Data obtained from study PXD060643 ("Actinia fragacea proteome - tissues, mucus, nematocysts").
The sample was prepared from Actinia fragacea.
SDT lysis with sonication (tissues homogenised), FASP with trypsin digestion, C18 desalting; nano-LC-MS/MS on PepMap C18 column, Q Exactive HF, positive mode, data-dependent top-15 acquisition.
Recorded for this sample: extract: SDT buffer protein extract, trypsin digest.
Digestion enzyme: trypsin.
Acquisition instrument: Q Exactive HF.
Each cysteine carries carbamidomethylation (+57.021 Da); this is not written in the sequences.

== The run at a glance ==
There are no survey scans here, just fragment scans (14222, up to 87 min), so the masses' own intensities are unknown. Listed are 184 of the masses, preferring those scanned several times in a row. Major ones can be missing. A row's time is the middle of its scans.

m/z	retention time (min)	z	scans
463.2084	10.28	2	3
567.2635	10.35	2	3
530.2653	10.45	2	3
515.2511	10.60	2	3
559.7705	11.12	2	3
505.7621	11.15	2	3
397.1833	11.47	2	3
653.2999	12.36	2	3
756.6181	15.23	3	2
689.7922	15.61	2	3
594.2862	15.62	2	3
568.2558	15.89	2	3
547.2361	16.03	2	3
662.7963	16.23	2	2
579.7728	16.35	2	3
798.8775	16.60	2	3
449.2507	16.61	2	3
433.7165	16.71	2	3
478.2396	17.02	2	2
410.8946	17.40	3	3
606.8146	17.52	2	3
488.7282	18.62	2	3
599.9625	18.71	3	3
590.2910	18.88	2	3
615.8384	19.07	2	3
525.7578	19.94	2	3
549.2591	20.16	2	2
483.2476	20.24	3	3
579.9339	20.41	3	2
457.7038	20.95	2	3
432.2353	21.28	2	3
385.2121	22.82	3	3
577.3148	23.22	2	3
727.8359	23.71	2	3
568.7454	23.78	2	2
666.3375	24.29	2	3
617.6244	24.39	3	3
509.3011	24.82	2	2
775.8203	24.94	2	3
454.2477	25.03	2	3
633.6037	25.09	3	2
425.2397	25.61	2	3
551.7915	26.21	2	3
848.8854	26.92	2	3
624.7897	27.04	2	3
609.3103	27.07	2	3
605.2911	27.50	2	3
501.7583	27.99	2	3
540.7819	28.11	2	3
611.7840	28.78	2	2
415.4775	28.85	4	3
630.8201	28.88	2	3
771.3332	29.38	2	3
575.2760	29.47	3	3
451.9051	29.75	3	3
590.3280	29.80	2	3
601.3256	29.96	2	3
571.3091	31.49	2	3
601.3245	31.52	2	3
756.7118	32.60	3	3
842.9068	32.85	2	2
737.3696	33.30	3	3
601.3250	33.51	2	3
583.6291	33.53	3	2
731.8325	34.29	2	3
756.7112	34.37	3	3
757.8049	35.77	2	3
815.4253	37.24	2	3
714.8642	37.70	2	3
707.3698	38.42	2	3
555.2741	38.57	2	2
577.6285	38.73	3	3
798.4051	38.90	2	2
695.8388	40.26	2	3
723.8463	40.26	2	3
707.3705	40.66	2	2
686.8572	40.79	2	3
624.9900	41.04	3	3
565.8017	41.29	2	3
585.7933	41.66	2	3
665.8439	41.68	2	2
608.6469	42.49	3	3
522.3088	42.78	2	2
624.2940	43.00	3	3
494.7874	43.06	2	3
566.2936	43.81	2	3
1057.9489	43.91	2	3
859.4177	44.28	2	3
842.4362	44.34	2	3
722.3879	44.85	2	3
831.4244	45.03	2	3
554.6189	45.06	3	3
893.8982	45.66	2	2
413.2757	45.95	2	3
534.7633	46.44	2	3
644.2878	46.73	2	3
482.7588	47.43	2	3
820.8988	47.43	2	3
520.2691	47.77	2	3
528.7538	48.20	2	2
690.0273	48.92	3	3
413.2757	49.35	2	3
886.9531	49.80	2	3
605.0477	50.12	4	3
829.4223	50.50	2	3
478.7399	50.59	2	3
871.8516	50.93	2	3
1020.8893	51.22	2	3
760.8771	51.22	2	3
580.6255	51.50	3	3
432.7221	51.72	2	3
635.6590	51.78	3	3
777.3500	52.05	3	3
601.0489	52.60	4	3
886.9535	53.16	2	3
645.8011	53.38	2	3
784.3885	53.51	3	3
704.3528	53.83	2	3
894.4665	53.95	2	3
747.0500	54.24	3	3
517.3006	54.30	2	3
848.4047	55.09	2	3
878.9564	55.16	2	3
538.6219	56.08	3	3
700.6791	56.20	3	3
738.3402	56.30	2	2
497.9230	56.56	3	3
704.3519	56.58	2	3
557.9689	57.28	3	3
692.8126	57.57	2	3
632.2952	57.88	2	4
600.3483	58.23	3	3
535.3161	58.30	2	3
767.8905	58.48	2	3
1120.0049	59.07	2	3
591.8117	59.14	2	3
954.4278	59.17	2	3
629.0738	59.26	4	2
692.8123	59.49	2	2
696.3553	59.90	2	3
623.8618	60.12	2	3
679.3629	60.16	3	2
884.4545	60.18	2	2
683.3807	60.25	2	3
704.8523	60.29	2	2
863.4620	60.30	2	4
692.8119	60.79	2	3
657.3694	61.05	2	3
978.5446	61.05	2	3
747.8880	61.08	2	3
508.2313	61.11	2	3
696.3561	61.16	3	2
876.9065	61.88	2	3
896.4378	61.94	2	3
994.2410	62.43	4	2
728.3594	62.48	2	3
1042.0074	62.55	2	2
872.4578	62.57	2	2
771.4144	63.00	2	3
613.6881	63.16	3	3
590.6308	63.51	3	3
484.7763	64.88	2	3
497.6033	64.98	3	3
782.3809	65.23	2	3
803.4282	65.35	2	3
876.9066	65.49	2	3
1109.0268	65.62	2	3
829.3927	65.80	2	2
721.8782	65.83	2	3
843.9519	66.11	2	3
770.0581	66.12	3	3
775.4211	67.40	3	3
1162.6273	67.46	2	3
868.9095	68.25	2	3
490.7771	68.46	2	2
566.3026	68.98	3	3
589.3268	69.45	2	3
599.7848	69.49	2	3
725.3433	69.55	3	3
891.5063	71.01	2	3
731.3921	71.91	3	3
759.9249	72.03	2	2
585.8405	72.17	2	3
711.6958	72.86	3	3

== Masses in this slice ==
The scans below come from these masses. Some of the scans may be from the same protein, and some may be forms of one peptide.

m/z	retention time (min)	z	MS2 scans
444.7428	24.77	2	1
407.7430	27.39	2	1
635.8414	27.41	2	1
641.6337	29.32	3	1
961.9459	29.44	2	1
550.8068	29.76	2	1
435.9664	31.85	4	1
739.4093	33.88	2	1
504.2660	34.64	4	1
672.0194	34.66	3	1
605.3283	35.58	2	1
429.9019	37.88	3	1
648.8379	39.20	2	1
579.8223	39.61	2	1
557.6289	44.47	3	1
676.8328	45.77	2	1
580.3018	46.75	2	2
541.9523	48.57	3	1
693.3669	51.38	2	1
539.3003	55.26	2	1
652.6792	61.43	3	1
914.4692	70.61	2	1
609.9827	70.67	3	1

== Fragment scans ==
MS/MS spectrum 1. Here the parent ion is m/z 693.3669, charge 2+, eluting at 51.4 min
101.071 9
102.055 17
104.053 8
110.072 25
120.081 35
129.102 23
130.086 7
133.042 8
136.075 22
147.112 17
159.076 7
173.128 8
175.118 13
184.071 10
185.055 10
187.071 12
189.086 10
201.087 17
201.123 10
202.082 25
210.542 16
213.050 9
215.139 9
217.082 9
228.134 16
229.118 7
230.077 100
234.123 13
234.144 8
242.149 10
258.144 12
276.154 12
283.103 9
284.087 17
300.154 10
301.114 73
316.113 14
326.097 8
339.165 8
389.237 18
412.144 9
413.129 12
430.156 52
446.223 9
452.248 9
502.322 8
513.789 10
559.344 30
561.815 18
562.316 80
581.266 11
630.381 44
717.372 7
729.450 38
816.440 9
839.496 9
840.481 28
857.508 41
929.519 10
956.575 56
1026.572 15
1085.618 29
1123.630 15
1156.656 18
Potential peptides:
  NDAEVQVAGLLEK (0.99)
Peak assignments: 101.07 immonium Q | 102.06 immonium E | 129.10 y1-18 | 130.09 y1-17 | 147.11 y1 | 159.08 int. DA-28 | 187.07 int. DA | 201.09 int. AE | 201.12 int. EV-28 | 202.08 a2 | 213.05 b2-17 | 228.13 int. VQ | 229.12 int. EV | 230.08 b2 | 242.15 int. AGL | 258.14 y2-18 | 276.15 y2 | 283.10 b3-18 | 284.09 b3-17 | 300.15 int. AEV | 301.11 b3 | 316.11 int. DAE | 389.24 y3 | 412.14 b4-18 | 413.13 b4-17 | 430.16 b4 | 502.32 y4 | 559.34 y5 | 630.38 y6 | 729.45 y7 | 839.50 y8-18 | 840.48 y8-17 | 857.51 y8 | 956.58 y9 | 1085.62 y10 | 1156.66 y11

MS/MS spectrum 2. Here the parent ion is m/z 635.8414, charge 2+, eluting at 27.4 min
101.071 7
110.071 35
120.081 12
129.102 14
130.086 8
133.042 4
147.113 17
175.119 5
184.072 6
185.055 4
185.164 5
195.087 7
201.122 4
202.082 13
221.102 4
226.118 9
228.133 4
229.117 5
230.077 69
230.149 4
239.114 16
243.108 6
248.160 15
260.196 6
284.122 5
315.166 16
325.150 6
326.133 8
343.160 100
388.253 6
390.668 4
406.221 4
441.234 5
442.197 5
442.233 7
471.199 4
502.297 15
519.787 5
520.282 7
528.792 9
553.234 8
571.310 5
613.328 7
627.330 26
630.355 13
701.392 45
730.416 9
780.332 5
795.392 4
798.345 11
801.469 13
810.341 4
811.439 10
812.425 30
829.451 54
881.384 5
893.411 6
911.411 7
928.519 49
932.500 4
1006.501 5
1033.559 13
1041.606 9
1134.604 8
Potential peptides:
  NDLVQAQNQLK (0.99)
Peak assignments: 101.07 immonium Q | 129.10 y1-18 | 130.09 y1-17 | 147.11 y1 | 201.12 int. DL-28 | 202.08 a2 | 228.13 int. VQ | 229.12 int. DL | 230.08 b2 | 243.11 int. QN | 260.20 y2 | 315.17 a3 | 325.15 b3-18 | 326.13 b3-17 | 343.16 b3 | 388.25 y3 | 442.23 b4 | 502.30 y4 | 613.33 y5-17 | 627.33 precursor-17^2 | 630.36 y5 | 701.39 y6 | 812.43 y7-17 | 829.45 y7 | 928.52 y8 | 1041.61 y9
Probable co-eluting peptide: HTTMPTEIITK [z=2] - 239.11 b2 | 248.16 y2 | 471.20 b4 | 798.35 b7 | 801.47 y7 | 1033.56 y9 | 1134.60 y10

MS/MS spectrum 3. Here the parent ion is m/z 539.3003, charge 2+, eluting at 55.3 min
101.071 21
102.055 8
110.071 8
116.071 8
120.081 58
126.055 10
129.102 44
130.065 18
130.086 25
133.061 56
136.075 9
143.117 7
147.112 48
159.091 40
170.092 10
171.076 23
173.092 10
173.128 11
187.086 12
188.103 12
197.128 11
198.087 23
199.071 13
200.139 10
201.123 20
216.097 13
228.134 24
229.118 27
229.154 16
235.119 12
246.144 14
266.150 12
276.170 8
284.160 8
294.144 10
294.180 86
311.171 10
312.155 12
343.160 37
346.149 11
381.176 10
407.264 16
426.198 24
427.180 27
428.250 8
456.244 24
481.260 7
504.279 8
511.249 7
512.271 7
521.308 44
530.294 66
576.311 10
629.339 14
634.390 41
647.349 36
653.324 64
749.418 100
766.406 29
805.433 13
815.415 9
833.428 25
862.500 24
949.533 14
Potential peptides:
  QSIDINIFK (0.99)
Peak assignments: 101.07 a1 | 120.08 immonium F | 129.10 y1-18 | 130.09 y1-17 | 147.11 y1 | 173.13 int. SI-28 | 188.10 a2 | 198.09 b2-18 | 199.07 b2-17 | 200.14 int. IN-28 | 201.12 int. SI | 216.10 b2 | 228.13 int. IN | 229.12 int. ID | 276.17 y2-18 | 294.18 y2 | 311.17 b3-18 | 312.16 b3-17 | 343.16 int. DIN | 407.26 y3 | 426.20 b4-18 | 427.18 b4-17 | 456.24 int. IDIN | 504.28 y4-17 | 521.31 y4 | 530.29 precursor-18^2 | 634.39 y5 | 653.32 b6-18 | 749.42 y6 | 766.41 b7-18 | 862.50 y7 | 949.53 y8

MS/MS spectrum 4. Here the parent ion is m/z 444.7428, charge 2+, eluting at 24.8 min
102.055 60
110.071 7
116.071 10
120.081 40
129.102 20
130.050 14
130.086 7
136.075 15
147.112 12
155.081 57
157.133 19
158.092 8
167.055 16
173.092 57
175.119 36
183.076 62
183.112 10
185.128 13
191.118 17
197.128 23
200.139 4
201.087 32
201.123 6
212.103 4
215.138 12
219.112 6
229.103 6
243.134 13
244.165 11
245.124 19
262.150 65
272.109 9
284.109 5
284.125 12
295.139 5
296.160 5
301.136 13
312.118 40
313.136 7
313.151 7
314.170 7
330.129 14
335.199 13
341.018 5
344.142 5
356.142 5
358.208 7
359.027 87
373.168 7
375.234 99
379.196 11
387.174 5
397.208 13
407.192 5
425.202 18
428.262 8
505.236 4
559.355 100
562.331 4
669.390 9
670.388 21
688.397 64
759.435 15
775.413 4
Potential peptides:
  EAELALSR (0.99)
Peak assignments: 102.06 a1 | 157.13 int. LA-28 | 158.09 y1-17 | 173.09 a2 | 175.12 y1 | 183.08 b2-18 | 183.11 int. LS-18 | 185.13 int. LA | 201.09 b2 | 201.12 int. LS | 215.14 int. EL-28 | 243.13 int. EL | 245.12 y2-17 | 262.15 y2 | 296.16 int. AEL-18 | 312.12 b3-18 | 314.17 int. AEL | 330.13 b3 | 358.21 y3-17 | 375.23 y3 | 425.20 b4-18 | 428.26 y4-18 | 559.36 y5 | 670.39 y6-18 | 688.40 y6 | 759.44 y7

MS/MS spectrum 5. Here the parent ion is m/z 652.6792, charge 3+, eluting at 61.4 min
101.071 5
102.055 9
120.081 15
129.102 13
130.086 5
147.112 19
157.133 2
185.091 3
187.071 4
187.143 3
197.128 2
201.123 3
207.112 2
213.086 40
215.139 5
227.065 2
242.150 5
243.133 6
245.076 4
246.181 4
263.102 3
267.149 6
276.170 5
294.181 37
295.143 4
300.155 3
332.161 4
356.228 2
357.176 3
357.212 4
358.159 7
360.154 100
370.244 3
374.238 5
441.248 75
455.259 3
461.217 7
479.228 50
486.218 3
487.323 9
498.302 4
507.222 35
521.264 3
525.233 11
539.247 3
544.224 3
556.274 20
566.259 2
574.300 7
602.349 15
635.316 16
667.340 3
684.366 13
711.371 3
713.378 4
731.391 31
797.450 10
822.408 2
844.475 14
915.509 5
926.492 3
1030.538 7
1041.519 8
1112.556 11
Potential peptides:
  KQLQGELEDALEDIQVK (0.99)
Peak assignments: 101.07 immonium Q | 102.06 immonium E | 120.08 b2-18^2 | 129.10 y1-18 | 130.09 y1-17 | 147.11 y1 | 246.18 y2 | 300.16 int. GEL | 356.23 y3-18 | 357.18 int. DIQ | 357.21 y3-17 | 358.16 int. LED | 370.24 b3 | 374.24 y3 | 486.22 int. EDIQ | 487.32 y4 | 498.30 b4 | 521.26 b9^2 | 602.35 y5 | 667.34 b6-17 | 684.37 b6 | 713.38 y6-18 | 731.39 y6 | 797.45 b7 | 844.48 y7 | 915.51 y8 | 926.49 b8 | 1030.54 y9 | 1041.52 b9 | 1112.56 b10

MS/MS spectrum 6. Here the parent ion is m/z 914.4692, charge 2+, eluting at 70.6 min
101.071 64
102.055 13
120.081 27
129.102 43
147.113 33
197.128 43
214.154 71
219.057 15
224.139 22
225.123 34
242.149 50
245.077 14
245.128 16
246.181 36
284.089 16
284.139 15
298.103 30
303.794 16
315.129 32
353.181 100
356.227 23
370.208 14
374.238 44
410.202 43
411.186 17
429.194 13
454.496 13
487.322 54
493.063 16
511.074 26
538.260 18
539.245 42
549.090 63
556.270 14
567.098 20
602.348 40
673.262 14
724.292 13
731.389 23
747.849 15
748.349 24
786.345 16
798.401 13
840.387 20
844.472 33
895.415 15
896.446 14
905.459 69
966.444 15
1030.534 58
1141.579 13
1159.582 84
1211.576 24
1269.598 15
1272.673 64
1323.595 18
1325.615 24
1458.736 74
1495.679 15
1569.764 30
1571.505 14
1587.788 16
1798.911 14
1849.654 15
Relative to scan 5, the neutral mass is about 128.09 Da lighter. Recurring here: scan 5's y1, y2, y3, y4, y5, y6, y7 and y9. Shifted by that mass: scan 5's b3 to 242.15 (b2 here), b4 to 370.21 (b3 here), b6 to 556.27 (b5 here), b8 to 798.40 (b7 here).
Potential peptides:
  QLQGELEDALEDIQVK (0.99)
Peak assignments: 101.07 a1 | 102.06 immonium E | 129.10 y1-18 | 147.11 y1 | 214.15 a2 | 224.14 b2-18 | 225.12 b2-17 | 242.15 b2 | 245.08 int. ED | 246.18 y2 | 315.13 int. QGE | 353.18 b3-17 | 356.23 y3-18 | 370.21 b3 | 374.24 y3 | 410.20 b4-17 | 429.19 int. GELE | 487.32 y4 | 538.26 b5-18 | 539.25 b5-17 | 556.27 b5 | 602.35 y5 | 731.39 y6 | 798.40 b7 | 844.47 y7 | 895.42 b8-18 | 905.46 precursor-18^2 | 966.44 b9-18 | 1030.53 y9 | 1141.58 y10-18 | 1159.58 y10 | 1272.67 y11 | 1323.60 b12-18 | 1458.74 y13 | 1569.76 y14-17

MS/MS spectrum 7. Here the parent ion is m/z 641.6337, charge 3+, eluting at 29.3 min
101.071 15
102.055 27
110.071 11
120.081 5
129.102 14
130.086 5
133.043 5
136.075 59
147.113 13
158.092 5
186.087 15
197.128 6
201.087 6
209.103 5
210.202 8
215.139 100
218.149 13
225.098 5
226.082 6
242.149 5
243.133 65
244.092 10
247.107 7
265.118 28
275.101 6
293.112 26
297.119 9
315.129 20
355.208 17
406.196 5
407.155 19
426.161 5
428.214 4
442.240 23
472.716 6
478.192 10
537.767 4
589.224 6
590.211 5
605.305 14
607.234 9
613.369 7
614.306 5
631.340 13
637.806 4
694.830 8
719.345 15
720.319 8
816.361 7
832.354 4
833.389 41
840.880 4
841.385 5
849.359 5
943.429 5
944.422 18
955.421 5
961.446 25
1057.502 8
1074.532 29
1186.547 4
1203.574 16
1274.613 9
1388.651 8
Potential peptides:
  LEYENAELQNNYSHAK (0.99)
Peak assignments: 101.07 immonium Q | 102.06 immonium E | 110.07 immonium H | 129.10 y1-18 | 130.09 y1-17 | 136.08 immonium Y | 147.11 y1 | 158.09 int. NA-28 | 186.09 int. NA | 201.09 int. AE | 209.10 int. HA | 215.14 a2 | 218.15 y2 | 225.10 int. SH | 226.08 int. EN-18 | 242.15 int. LQ | 243.13 b2 | 244.09 int. EN | 265.12 int. EY-28 | 275.10 int. EY-18 | 293.11 int. EY | 297.12 int. ENA-18 | 315.13 int. ENA | 355.21 y3 | 406.20 b3 | 407.16 int. YEN | 428.21 int. NAEL | 442.24 y4 | 472.72 y8-17^2 | 478.19 int. YENA | 537.77 y9^2 | 605.31 y5 | 637.81 y11^2 | 694.83 y12^2 | 719.35 y6 | 720.32 b6 | 816.36 y7-17 | 833.39 y7 | 840.88 y14^2 | 841.39 y14^2 isotope | 849.36 b7 | 943.43 y8-18 | 961.45 y8 | 1057.50 y9-17 | 1074.53 y9 | 1203.57 y10 | 1274.61 y11 | 1388.65 y12

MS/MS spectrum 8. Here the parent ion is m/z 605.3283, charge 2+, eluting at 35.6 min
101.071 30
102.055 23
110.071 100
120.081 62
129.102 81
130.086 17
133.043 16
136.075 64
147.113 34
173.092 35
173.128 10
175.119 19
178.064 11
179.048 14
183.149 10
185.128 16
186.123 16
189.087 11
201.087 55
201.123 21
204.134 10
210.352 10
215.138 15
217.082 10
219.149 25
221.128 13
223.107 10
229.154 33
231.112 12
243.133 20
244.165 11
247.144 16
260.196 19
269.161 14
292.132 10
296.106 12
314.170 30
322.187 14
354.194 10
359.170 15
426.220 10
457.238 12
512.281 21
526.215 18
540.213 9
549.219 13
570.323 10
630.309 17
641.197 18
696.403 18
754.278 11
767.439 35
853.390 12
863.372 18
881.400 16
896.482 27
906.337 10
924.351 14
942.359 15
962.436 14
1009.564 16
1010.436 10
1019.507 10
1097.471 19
Potential peptides:
  AELEAAIHDLK (0.99)
Peak assignments: 102.06 immonium E | 110.07 immonium H | 129.10 y1-18 | 130.09 y1-17 | 147.11 y1 | 173.09 a2 | 201.09 b2 | 260.20 y2 | 314.17 b3 | 322.19 int. AIH | 512.28 y4 | 696.40 y6 | 767.44 y7 | 896.48 y8 | 1009.56 y9

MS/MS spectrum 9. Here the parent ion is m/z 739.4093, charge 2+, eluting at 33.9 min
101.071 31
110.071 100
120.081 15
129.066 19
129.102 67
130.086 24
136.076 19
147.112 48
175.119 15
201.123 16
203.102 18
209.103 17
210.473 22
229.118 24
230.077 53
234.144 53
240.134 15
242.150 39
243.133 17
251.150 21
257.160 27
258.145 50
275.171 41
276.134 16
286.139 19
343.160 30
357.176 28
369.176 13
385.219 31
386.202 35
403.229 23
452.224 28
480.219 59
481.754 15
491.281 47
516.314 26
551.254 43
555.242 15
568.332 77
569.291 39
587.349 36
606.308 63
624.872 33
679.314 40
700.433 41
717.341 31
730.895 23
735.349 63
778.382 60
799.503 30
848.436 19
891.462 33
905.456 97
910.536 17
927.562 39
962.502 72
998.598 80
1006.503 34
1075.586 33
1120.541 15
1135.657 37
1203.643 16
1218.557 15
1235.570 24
Potential peptides:
  NDLHAQVLALQQK (0.99)
Peak assignments: 101.07 immonium Q | 110.07 immonium H | 129.10 y1-18 | 130.09 y1-17 | 147.11 y1 | 201.12 int. DL-28 | 209.10 int. HA | 229.12 int. DL | 230.08 b2 | 242.15 int. LQ | 251.15 int. LH | 257.16 y2-18 | 258.15 y2-17 | 275.17 y2 | 343.16 b3 | 385.22 y3-18 | 386.20 y3-17 | 403.23 y3 | 452.22 a4 | 480.22 b4 | 481.75 b9^2 | 516.31 y4 | 551.25 b5 | 568.33 y10^2 | 587.35 y5 | 624.87 y11^2 | 679.31 b6 | 700.43 y6 | 730.90 precursor-17^2 | 778.38 b7 | 799.50 y7 | 891.46 b8 | 910.54 y8-17 | 927.56 y8 | 962.50 b9 | 998.60 y9 | 1075.59 b10 | 1135.66 y10 | 1203.64 b11

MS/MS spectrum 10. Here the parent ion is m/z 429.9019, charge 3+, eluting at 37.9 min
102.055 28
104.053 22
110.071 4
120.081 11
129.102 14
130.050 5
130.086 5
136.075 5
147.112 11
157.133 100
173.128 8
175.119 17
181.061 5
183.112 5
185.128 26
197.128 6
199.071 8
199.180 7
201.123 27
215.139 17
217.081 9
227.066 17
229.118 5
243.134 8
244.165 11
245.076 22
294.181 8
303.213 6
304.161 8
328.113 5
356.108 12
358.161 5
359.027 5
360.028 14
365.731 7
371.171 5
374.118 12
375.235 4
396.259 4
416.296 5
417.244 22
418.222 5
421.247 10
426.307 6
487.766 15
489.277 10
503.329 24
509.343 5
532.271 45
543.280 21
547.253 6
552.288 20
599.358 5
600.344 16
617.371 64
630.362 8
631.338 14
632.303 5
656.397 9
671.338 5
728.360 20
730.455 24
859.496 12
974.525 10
Potential peptides:
  ALEDEINSLRK (0.99)
Peak assignments: 102.06 immonium E | 129.10 y1-18 | 130.09 y1-17 | 147.11 y1 | 157.13 a2 | 173.13 int. SL-28 | 183.11 int. SL-18 | 185.13 b2 | 201.12 int. SL | 215.14 int. LE-28 | 217.08 int. ED-28 | 227.07 int. ED-18 | 243.13 int. LE | 245.08 int. ED | 303.21 y2 | 356.11 int. EDE-18 | 358.16 int. LED | 365.73 y6^2 | 374.12 int. EDE | 416.30 y3 | 421.25 y7-18^2 | 487.77 y8^2 | 503.33 y4 | 543.28 y9-18^2 | 552.29 y9^2 | 599.36 y5-18 | 600.34 y5-17 | 617.37 y5 | 730.46 y6 | 859.50 y7 | 974.53 y8

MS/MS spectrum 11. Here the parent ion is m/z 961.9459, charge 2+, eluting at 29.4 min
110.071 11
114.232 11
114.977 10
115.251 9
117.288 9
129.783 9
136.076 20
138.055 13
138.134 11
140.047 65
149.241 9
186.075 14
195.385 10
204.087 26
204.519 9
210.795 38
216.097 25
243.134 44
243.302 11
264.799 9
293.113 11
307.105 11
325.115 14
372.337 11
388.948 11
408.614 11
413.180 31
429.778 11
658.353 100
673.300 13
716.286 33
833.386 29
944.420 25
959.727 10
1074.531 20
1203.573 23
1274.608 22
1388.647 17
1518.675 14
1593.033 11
Same neutral mass as scan 7, in a different charge state and at about the same time. The peaks in common include scan 7's b2, y7, y9, y10, y11 and y12.
Potential peptides:
  LEYENAELQNNYSHAK (0.90)
Peak assignments: 110.07 immonium H | 136.08 immonium Y | 243.13 b2 | 833.39 y7 | 1074.53 y9 | 1203.57 y10 | 1274.61 y11 | 1388.65 y12

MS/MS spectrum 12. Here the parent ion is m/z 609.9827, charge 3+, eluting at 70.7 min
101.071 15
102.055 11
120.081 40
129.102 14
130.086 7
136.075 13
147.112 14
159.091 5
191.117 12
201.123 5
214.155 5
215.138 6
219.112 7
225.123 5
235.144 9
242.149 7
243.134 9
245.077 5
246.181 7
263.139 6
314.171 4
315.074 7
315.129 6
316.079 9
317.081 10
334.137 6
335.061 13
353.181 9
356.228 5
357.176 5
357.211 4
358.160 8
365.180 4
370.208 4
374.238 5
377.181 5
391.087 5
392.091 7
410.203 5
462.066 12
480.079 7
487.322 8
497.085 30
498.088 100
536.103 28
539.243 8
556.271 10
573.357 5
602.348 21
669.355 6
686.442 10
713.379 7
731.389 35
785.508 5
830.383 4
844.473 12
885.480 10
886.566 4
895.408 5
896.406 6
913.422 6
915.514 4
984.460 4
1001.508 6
The same neutral mass as scan 6, in a different charge state and at about the same time. The peaks in common include scan 6's b5, y1, y2, y3, y4, y5, y6 and y7.
Potential peptides:
  QLQGELEDALEDIQVK (0.99)
Peak assignments: 101.07 a1 | 102.06 immonium E | 129.10 y1-18 | 130.09 y1-17 | 147.11 y1 | 214.16 a2 | 225.12 b2-17 | 242.15 b2 | 246.18 y2 | 314.17 int. ALE | 315.13 int. QGE | 353.18 b3-17 | 356.23 y3-18 | 357.18 int. DIQ | 357.21 y3-17 | 358.16 int. LED | 370.21 b3 | 374.24 y3 | 410.20 b4-17 | 487.32 y4 | 539.24 b5-17 | 556.27 b5 | 602.35 y5 | 669.36 b6 | 713.38 y6-18 | 731.39 y6 | 844.47 y7 | 895.41 b8-18 | 913.42 b8 | 915.51 y8 | 984.46 b9

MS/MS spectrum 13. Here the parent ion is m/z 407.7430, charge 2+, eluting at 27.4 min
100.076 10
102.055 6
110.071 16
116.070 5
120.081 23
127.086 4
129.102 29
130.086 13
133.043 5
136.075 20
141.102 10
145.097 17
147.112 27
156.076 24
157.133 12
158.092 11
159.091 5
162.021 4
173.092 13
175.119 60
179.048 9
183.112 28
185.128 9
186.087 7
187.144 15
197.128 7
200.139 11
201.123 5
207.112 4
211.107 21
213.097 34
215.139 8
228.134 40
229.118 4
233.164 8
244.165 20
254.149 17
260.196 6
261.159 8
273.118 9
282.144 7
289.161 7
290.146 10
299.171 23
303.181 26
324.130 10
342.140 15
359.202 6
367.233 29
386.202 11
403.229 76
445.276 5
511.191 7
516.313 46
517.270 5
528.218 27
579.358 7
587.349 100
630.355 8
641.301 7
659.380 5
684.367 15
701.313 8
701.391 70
Potential peptides:
  LNAILDR (0.99)
Peak assignments: 157.13 int. AI-28 | 158.09 y1-17 | 175.12 y1 | 185.13 int. AI | 186.09 int. NA | 200.14 a2 | 201.12 int. LD-28 | 211.11 b2-17 | 228.13 b2 | 229.12 int. LD | 273.12 y2-17 | 282.14 b3-17 | 290.15 y2 | 299.17 b3 | 386.20 y3-17 | 403.23 y3 | 516.31 y4 | 587.35 y5 | 684.37 y6-17 | 701.39 y6

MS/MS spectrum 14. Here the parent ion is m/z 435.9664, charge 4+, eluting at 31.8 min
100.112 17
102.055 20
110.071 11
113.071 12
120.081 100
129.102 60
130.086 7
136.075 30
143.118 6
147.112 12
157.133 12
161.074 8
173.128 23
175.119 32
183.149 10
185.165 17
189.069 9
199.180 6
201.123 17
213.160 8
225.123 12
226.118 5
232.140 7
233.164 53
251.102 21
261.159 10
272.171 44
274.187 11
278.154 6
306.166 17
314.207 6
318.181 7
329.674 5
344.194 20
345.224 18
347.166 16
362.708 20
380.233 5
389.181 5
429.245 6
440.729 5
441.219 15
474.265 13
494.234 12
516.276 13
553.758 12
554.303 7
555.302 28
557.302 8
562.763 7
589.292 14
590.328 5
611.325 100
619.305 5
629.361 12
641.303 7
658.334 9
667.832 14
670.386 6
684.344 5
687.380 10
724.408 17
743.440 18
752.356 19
Potential peptides:
  DYKPLEDKYDEAVR (0.99)
Peak assignments: 102.06 immonium E | 136.08 immonium Y | 175.12 y1 | 251.10 a2 | 274.19 y2 | 345.22 y3 | 389.18 b3-18 | 440.73 y7^2 | 474.27 y4 | 553.76 y9-18^2 | 562.76 y9^2 | 589.29 y5 | 619.31 y10^2 | 667.83 y11^2 | 752.36 y6

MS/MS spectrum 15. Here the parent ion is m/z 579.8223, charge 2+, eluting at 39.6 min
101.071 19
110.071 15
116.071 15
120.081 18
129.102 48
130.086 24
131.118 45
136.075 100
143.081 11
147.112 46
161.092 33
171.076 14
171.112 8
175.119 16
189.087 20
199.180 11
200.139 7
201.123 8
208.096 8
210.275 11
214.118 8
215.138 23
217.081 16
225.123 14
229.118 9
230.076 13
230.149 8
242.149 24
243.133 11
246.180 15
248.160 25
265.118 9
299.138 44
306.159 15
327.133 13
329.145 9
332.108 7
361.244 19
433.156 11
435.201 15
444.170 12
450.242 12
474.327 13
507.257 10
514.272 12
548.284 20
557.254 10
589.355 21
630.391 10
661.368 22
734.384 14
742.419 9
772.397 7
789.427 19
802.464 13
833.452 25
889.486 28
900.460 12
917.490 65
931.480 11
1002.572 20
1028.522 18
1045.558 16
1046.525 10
Potential peptides:
  LQDNVDLLTK (0.99)
Peak assignments: 101.07 immonium Q | 129.10 y1-18 | 130.09 y1-17 | 147.11 y1 | 225.12 b2-17 | 230.15 y2-18 | 242.15 b2 | 248.16 y2 | 329.15 int. DNV | 361.24 y3 | 444.17 int. DNVD | 450.24 y8-18^2 | 474.33 y4 | 514.27 y9-18^2 | 589.36 y5 | 802.46 y7 | 900.46 y8-17 | 917.49 y8 | 1028.52 y9-17 | 1045.56 y9

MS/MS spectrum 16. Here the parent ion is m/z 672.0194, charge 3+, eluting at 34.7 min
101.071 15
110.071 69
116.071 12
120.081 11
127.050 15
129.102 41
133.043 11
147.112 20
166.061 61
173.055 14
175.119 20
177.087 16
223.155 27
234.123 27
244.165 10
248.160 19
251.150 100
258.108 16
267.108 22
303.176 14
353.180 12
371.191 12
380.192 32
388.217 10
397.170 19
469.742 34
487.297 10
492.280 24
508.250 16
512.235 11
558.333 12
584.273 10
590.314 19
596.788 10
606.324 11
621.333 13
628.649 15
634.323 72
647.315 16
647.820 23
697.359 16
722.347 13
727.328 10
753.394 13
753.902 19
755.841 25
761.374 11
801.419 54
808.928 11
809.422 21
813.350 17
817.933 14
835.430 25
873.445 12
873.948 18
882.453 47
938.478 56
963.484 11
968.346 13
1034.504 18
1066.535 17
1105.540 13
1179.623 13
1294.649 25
Potential peptides:
  IHEQLVDLQHENAALQR (0.99)
Peak assignments: 101.07 immonium Q | 110.07 immonium H | 175.12 y1 | 223.16 a2 | 251.15 b2 | 258.11 int. EQ | 267.11 int. HE | 303.18 y2 | 353.18 int. EQL-18 | 371.19 int. EQL | 380.19 b3 | 469.74 y8^2 | 487.30 y4 | 508.25 b4 | 558.33 y5 | 590.31 y10^2 | 621.33 b5 | 634.32 y16^3 | 697.36 y12^2 | 753.90 y13^2 | 801.42 y7 | 808.93 y14-18^2 | 809.42 y14-17^2 | 817.93 y14^2 | 835.43 b7 | 873.45 y15-18^2 | 873.95 y15-17^2 | 882.45 y15^2 | 938.48 y8 | 1066.54 y9 | 1179.62 y10 | 1294.65 y11

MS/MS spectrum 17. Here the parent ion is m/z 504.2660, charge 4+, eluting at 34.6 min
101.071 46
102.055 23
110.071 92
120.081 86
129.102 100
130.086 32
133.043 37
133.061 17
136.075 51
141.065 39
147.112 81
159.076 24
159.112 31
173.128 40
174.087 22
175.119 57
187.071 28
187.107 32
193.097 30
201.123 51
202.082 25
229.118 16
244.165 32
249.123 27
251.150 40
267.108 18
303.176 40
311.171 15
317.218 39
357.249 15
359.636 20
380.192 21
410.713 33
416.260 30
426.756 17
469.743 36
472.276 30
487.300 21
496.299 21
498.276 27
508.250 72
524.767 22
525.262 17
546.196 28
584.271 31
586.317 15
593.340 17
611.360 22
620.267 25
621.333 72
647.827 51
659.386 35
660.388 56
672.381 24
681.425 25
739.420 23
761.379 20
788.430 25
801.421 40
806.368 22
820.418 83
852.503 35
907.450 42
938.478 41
The same neutral mass as scan 16, at another charge and at about the same time. Shared peaks include that scan's b4, b5, y1, y2, y4, y7, y8 and y8^2.
Potential peptides:
  IHEQLVDLQHENAALQR (0.99)
Peak assignments: 101.07 immonium Q | 102.06 immonium E | 110.07 immonium H | 175.12 y1 | 251.15 b2 | 303.18 y2 | 311.17 b5^2 | 380.19 b3 | 416.26 y3 | 469.74 y8^2 | 487.30 y4 | 508.25 b4 | 524.77 y9-18^2 | 525.26 y9-17^2 | 593.34 a5 | 621.33 b5 | 647.83 y11^2 | 672.38 y6 | 801.42 y7 | 938.48 y8

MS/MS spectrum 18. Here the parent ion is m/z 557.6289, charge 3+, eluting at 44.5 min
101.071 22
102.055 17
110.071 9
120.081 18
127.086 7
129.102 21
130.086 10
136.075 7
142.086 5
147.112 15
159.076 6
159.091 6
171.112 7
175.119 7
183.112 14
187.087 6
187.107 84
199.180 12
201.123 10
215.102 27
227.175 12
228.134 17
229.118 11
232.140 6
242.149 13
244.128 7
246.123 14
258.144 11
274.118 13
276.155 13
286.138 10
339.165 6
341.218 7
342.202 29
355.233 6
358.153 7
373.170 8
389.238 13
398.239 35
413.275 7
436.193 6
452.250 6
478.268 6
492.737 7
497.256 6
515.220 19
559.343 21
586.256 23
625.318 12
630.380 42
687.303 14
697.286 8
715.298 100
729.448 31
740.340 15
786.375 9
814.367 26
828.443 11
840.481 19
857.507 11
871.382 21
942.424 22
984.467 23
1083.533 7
Relative to scan 1, the neutral mass is about 285.15 Da heavier. The peaks in common include scan 1's y1, y2, y3, y5, y6, y7 and y8. Shifted by that mass: scan 1's b2 to 515.22 (b4 here), b3 to 586.26 (b5 here), b4 to 715.30 (b6 here).
Potential peptides:
  ERNDAEVQVAGLLEK (0.99)
Peak assignments: 101.07 immonium Q | 102.06 a1 | 129.10 y1-18 | 130.09 y1-17 | 147.11 y1 | 228.13 int. VAG | 242.15 int. AGL | 258.14 y2-18 | 276.16 y2 | 341.22 int. VAGL | 355.23 int. AGLL | 358.15 b6^2 | 389.24 y3 | 398.24 int. VQVA | 515.22 b4 | 559.34 y5 | 586.26 b5 | 630.38 y6 | 687.30 a6 | 697.29 b6-18 | 715.30 b6 | 729.45 y7 | 786.38 a7 | 814.37 b7 | 840.48 y8-17 | 857.51 y8 | 942.42 b8
Probable co-eluting peptide: DVSGVEVLMDQHQGR [z=3] - 175.12 y1 | 215.10 b2 | 232.14 y2 | 497.26 y4 | 625.32 y5 | 740.34 y6 | 871.38 y7 | 984.47 y8 | 1083.53 y9

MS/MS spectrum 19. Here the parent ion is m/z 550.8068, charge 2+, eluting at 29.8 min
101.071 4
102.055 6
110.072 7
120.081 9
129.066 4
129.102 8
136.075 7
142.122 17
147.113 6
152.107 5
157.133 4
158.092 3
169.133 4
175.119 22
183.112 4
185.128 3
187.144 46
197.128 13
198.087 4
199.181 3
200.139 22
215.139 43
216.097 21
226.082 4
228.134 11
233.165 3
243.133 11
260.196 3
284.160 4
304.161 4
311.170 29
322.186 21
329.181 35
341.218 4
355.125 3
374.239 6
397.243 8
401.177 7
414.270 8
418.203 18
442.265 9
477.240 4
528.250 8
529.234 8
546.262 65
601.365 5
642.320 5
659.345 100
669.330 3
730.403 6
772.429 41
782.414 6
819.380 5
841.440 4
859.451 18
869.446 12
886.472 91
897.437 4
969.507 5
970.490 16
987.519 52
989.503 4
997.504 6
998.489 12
Potential peptides:
  ITNLLQNER (0.99)
Peak assignments: 101.07 immonium Q | 102.06 immonium E | 158.09 y1-17 | 175.12 y1 | 187.14 a2 | 197.13 b2-18 | 198.09 int. TN-18 | 200.14 int. NL-28 | 215.14 b2 | 216.10 int. TN | 228.13 int. NL | 304.16 y2 | 311.17 b3-18 | 329.18 b3 | 341.22 int. NLL | 401.18 y3-17 | 414.27 a4 | 418.20 y3 | 442.27 b4 | 528.25 y4-18 | 529.23 y4-17 | 546.26 y4 | 642.32 y5-17 | 659.35 y5 | 772.43 y6 | 869.45 y7-17 | 886.47 y7 | 969.51 y8-18 | 970.49 y8-17 | 987.52 y8

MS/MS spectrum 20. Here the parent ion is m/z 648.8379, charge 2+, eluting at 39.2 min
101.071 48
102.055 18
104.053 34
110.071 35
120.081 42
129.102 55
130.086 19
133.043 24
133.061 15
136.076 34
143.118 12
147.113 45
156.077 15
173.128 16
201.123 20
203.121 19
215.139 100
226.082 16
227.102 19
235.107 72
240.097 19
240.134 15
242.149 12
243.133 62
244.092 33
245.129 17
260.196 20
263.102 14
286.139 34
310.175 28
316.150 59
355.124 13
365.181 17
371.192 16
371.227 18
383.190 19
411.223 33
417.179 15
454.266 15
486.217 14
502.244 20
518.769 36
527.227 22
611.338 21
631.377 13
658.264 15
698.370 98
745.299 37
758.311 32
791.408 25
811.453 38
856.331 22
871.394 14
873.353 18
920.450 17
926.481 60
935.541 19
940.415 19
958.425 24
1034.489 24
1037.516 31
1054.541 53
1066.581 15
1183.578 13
Potential peptides:
  LEQDISSLTYK (0.99)
Peak assignments: 101.07 immonium Q | 102.06 immonium E | 129.10 y1-18 | 130.09 y1-17 | 136.08 immonium Y | 147.11 y1 | 215.14 a2 | 243.13 b2 | 310.18 y2 | 316.15 int. DIS | 371.19 b3 | 411.22 y3 | 486.22 b4 | 518.77 y9-18^2 | 611.34 y5 | 698.37 y6 | 811.45 y7 | 926.48 y8 | 1037.52 y9-17 | 1054.54 y9 | 1183.58 y10

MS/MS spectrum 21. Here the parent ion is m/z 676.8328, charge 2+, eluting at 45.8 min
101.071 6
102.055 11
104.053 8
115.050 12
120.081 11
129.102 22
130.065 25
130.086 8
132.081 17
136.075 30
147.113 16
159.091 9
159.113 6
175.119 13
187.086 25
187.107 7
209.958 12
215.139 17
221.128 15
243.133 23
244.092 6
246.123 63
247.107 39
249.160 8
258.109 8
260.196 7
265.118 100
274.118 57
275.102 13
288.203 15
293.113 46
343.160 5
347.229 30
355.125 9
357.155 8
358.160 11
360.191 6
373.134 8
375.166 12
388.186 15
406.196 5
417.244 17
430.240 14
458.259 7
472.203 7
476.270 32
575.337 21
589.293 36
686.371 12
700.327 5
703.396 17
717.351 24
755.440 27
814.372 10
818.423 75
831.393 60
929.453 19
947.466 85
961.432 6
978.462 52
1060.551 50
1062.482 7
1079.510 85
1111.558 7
Potential peptides:
  EYLEDQVESLK (0.99)
Peak assignments: 101.07 immonium Q | 102.06 a1 | 129.10 y1-18 | 130.09 y1-17 | 136.08 immonium Y | 147.11 y1 | 215.14 int. LE-28 | 243.13 int. LE | 244.09 int. DQ | 260.20 y2 | 265.12 a2 | 275.10 b2-18 | 293.11 b2 | 343.16 int. DQV | 347.23 y3 | 355.13 int. EDQ-18 | 358.16 int. LED | 373.13 int. EDQ | 388.19 b3-18 | 406.20 b3 | 458.26 y4-18 | 472.20 int. EDQV | 476.27 y4 | 575.34 y5 | 686.37 y6-17 | 703.40 y6 | 818.42 y7 | 929.45 y8-18 | 947.47 y8 | 1060.55 y9

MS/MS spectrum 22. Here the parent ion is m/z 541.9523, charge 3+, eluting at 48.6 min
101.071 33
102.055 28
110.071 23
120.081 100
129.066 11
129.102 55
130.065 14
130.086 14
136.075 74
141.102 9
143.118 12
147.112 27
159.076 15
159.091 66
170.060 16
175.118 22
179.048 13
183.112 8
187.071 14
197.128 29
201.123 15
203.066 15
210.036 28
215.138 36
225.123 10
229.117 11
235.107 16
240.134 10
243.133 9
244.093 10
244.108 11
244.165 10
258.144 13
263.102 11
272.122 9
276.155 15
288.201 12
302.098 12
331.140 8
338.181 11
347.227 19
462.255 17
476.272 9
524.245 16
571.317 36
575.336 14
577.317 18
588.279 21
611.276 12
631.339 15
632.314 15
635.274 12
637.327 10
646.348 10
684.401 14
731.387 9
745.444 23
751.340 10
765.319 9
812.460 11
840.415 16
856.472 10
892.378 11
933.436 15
Potential peptides:
  KQAMEYQGIIDSLK (0.99)
Peak assignments: 101.07 immonium Q | 102.06 immonium E | 120.08 b2-18^2 | 129.10 y1-18 | 130.09 y1-17 | 136.08 immonium Y | 147.11 y1 | 240.13 b2-17 | 331.14 int. QAM | 347.23 y3 | 462.26 y4 | 575.34 y5 | 588.28 b5 | 745.44 y7 | 751.34 b6 | 856.47 y8-17

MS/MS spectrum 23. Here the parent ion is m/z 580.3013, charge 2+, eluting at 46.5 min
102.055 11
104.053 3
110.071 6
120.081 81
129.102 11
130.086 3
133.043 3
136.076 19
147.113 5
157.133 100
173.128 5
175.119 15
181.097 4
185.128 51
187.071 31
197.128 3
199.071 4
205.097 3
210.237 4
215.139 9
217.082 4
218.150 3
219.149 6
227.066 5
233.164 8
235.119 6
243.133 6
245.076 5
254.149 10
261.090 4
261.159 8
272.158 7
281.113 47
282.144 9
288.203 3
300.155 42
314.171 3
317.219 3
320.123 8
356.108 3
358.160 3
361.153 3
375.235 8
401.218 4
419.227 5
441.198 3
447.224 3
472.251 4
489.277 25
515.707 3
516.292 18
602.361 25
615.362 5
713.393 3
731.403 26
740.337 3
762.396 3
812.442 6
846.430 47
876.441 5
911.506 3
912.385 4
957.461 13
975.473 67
Against scan 10, the neutral mass is about 128.10 Da lighter. Shared peaks include scan 10's b2. Moved by the same mass: scan 10's y2 to 175.12 (y1 here), y3 to 288.20 (y2 here), y4 to 375.24 (y3 here), y5 to 489.28 (y4 here), y6 to 602.36 (y5 here).
Potential peptides:
  ALEDEINSLR (0.99)
Peak assignments: 102.06 immonium E | 157.13 a2 | 175.12 y1 | 185.13 b2 | 215.14 int. LE-28 | 217.08 int. ED-28 | 227.07 int. ED-18 | 243.13 int. LE | 245.08 int. ED | 288.20 y2 | 314.17 b3 | 358.16 int. LED | 375.24 y3 | 472.25 y4-17 | 489.28 y4 | 602.36 y5 | 713.39 y6-18 | 731.40 y6 | 846.43 y7 | 957.46 y8-18 | 975.47 y8

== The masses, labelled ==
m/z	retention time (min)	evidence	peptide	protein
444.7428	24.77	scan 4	EAELALSR	Major antigen-like (A0A6P8IMP2)
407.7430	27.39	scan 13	LNAILDR	Major antigen-like (A0A6P8IMP2)
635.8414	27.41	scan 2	NDLVQAQNQLK	Major antigen-like (A0A6P8IMP2)
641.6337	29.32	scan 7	LEYENAELQNNYSHAK	Major antigen-like (A0A6P8IMP2)
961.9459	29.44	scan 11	LEYENAELQNNYSHAK	Major antigen-like (A0A6P8IMP2)
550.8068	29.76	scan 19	ITNLLQNER	Major antigen-like (A0A6P8IMP2)
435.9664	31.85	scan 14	DYKPLEDKYDEAVR	Major antigen-like (A0A6P8IMP2)
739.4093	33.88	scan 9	NDLHAQVLALQQK	Major antigen-like (A0A6P8IMP2)
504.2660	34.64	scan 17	IHEQLVDLQHENAALQR	Major antigen-like (A0A6P8IMP2)
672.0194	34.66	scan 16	IHEQLVDLQHENAALQR	Major antigen-like (A0A6P8IMP2)
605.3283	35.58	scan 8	AELEAAIHDLK	Major antigen-like (A0A6P8IMP2)
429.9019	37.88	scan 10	ALEDEINSLRK	Major antigen-like (A0A6P8IMP2)
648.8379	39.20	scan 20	LEQDISSLTYK	Major antigen-like (A0A6P8IMP2)
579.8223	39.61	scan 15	LQDNVDLLTK	Major antigen-like (A0A6P8IMP2)
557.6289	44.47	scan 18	ERNDAEVQVAGLLEK	Major antigen-like (A0A6P8IMP2)
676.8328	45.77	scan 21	EYLEDQVESLK	Major antigen-like (A0A6P8IMP2)
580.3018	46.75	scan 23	ALEDEINSLR	Major antigen-like (A0A6P8IMP2)
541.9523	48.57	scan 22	KQAMEYQGIIDSLK	Major antigen-like (A0A6P8IMP2)
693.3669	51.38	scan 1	NDAEVQVAGLLEK	Major antigen-like (A0A6P8IMP2)
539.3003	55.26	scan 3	QSIDINIFK	Major antigen-like (A0A6P8IMP2)
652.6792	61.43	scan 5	KQLQGELEDALEDIQVK	Major antigen-like (A0A6P8IMP2)
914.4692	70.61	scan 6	QLQGELEDALEDIQVK	Major antigen-like (A0A6P8IMP2)
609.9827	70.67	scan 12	QLQGELEDALEDIQVK	Major antigen-like (A0A6P8IMP2)

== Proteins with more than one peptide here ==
- Scans 1, 2, 3, 4, 5, 6, 7, 8, 9, 10, 11, 12, 13, 14, 15, 16, 17, 18, 19, 20, 21, 22 and 23: 20 peptides of Major antigen-like (LOC116302483, A0A6P8IMP2, Actinia tenebrosa). These scans cover residues 403-411, 500-515, 673-685, 726-739, 801-807, 811-825, 843-851, 953-962, 1063-1073, 1079-1089, 1123-1133, 1162-1172, 1270-1286, 1290-1297, 1387-1397, 1644-1657 and 1688-1704 of its 3012 residues.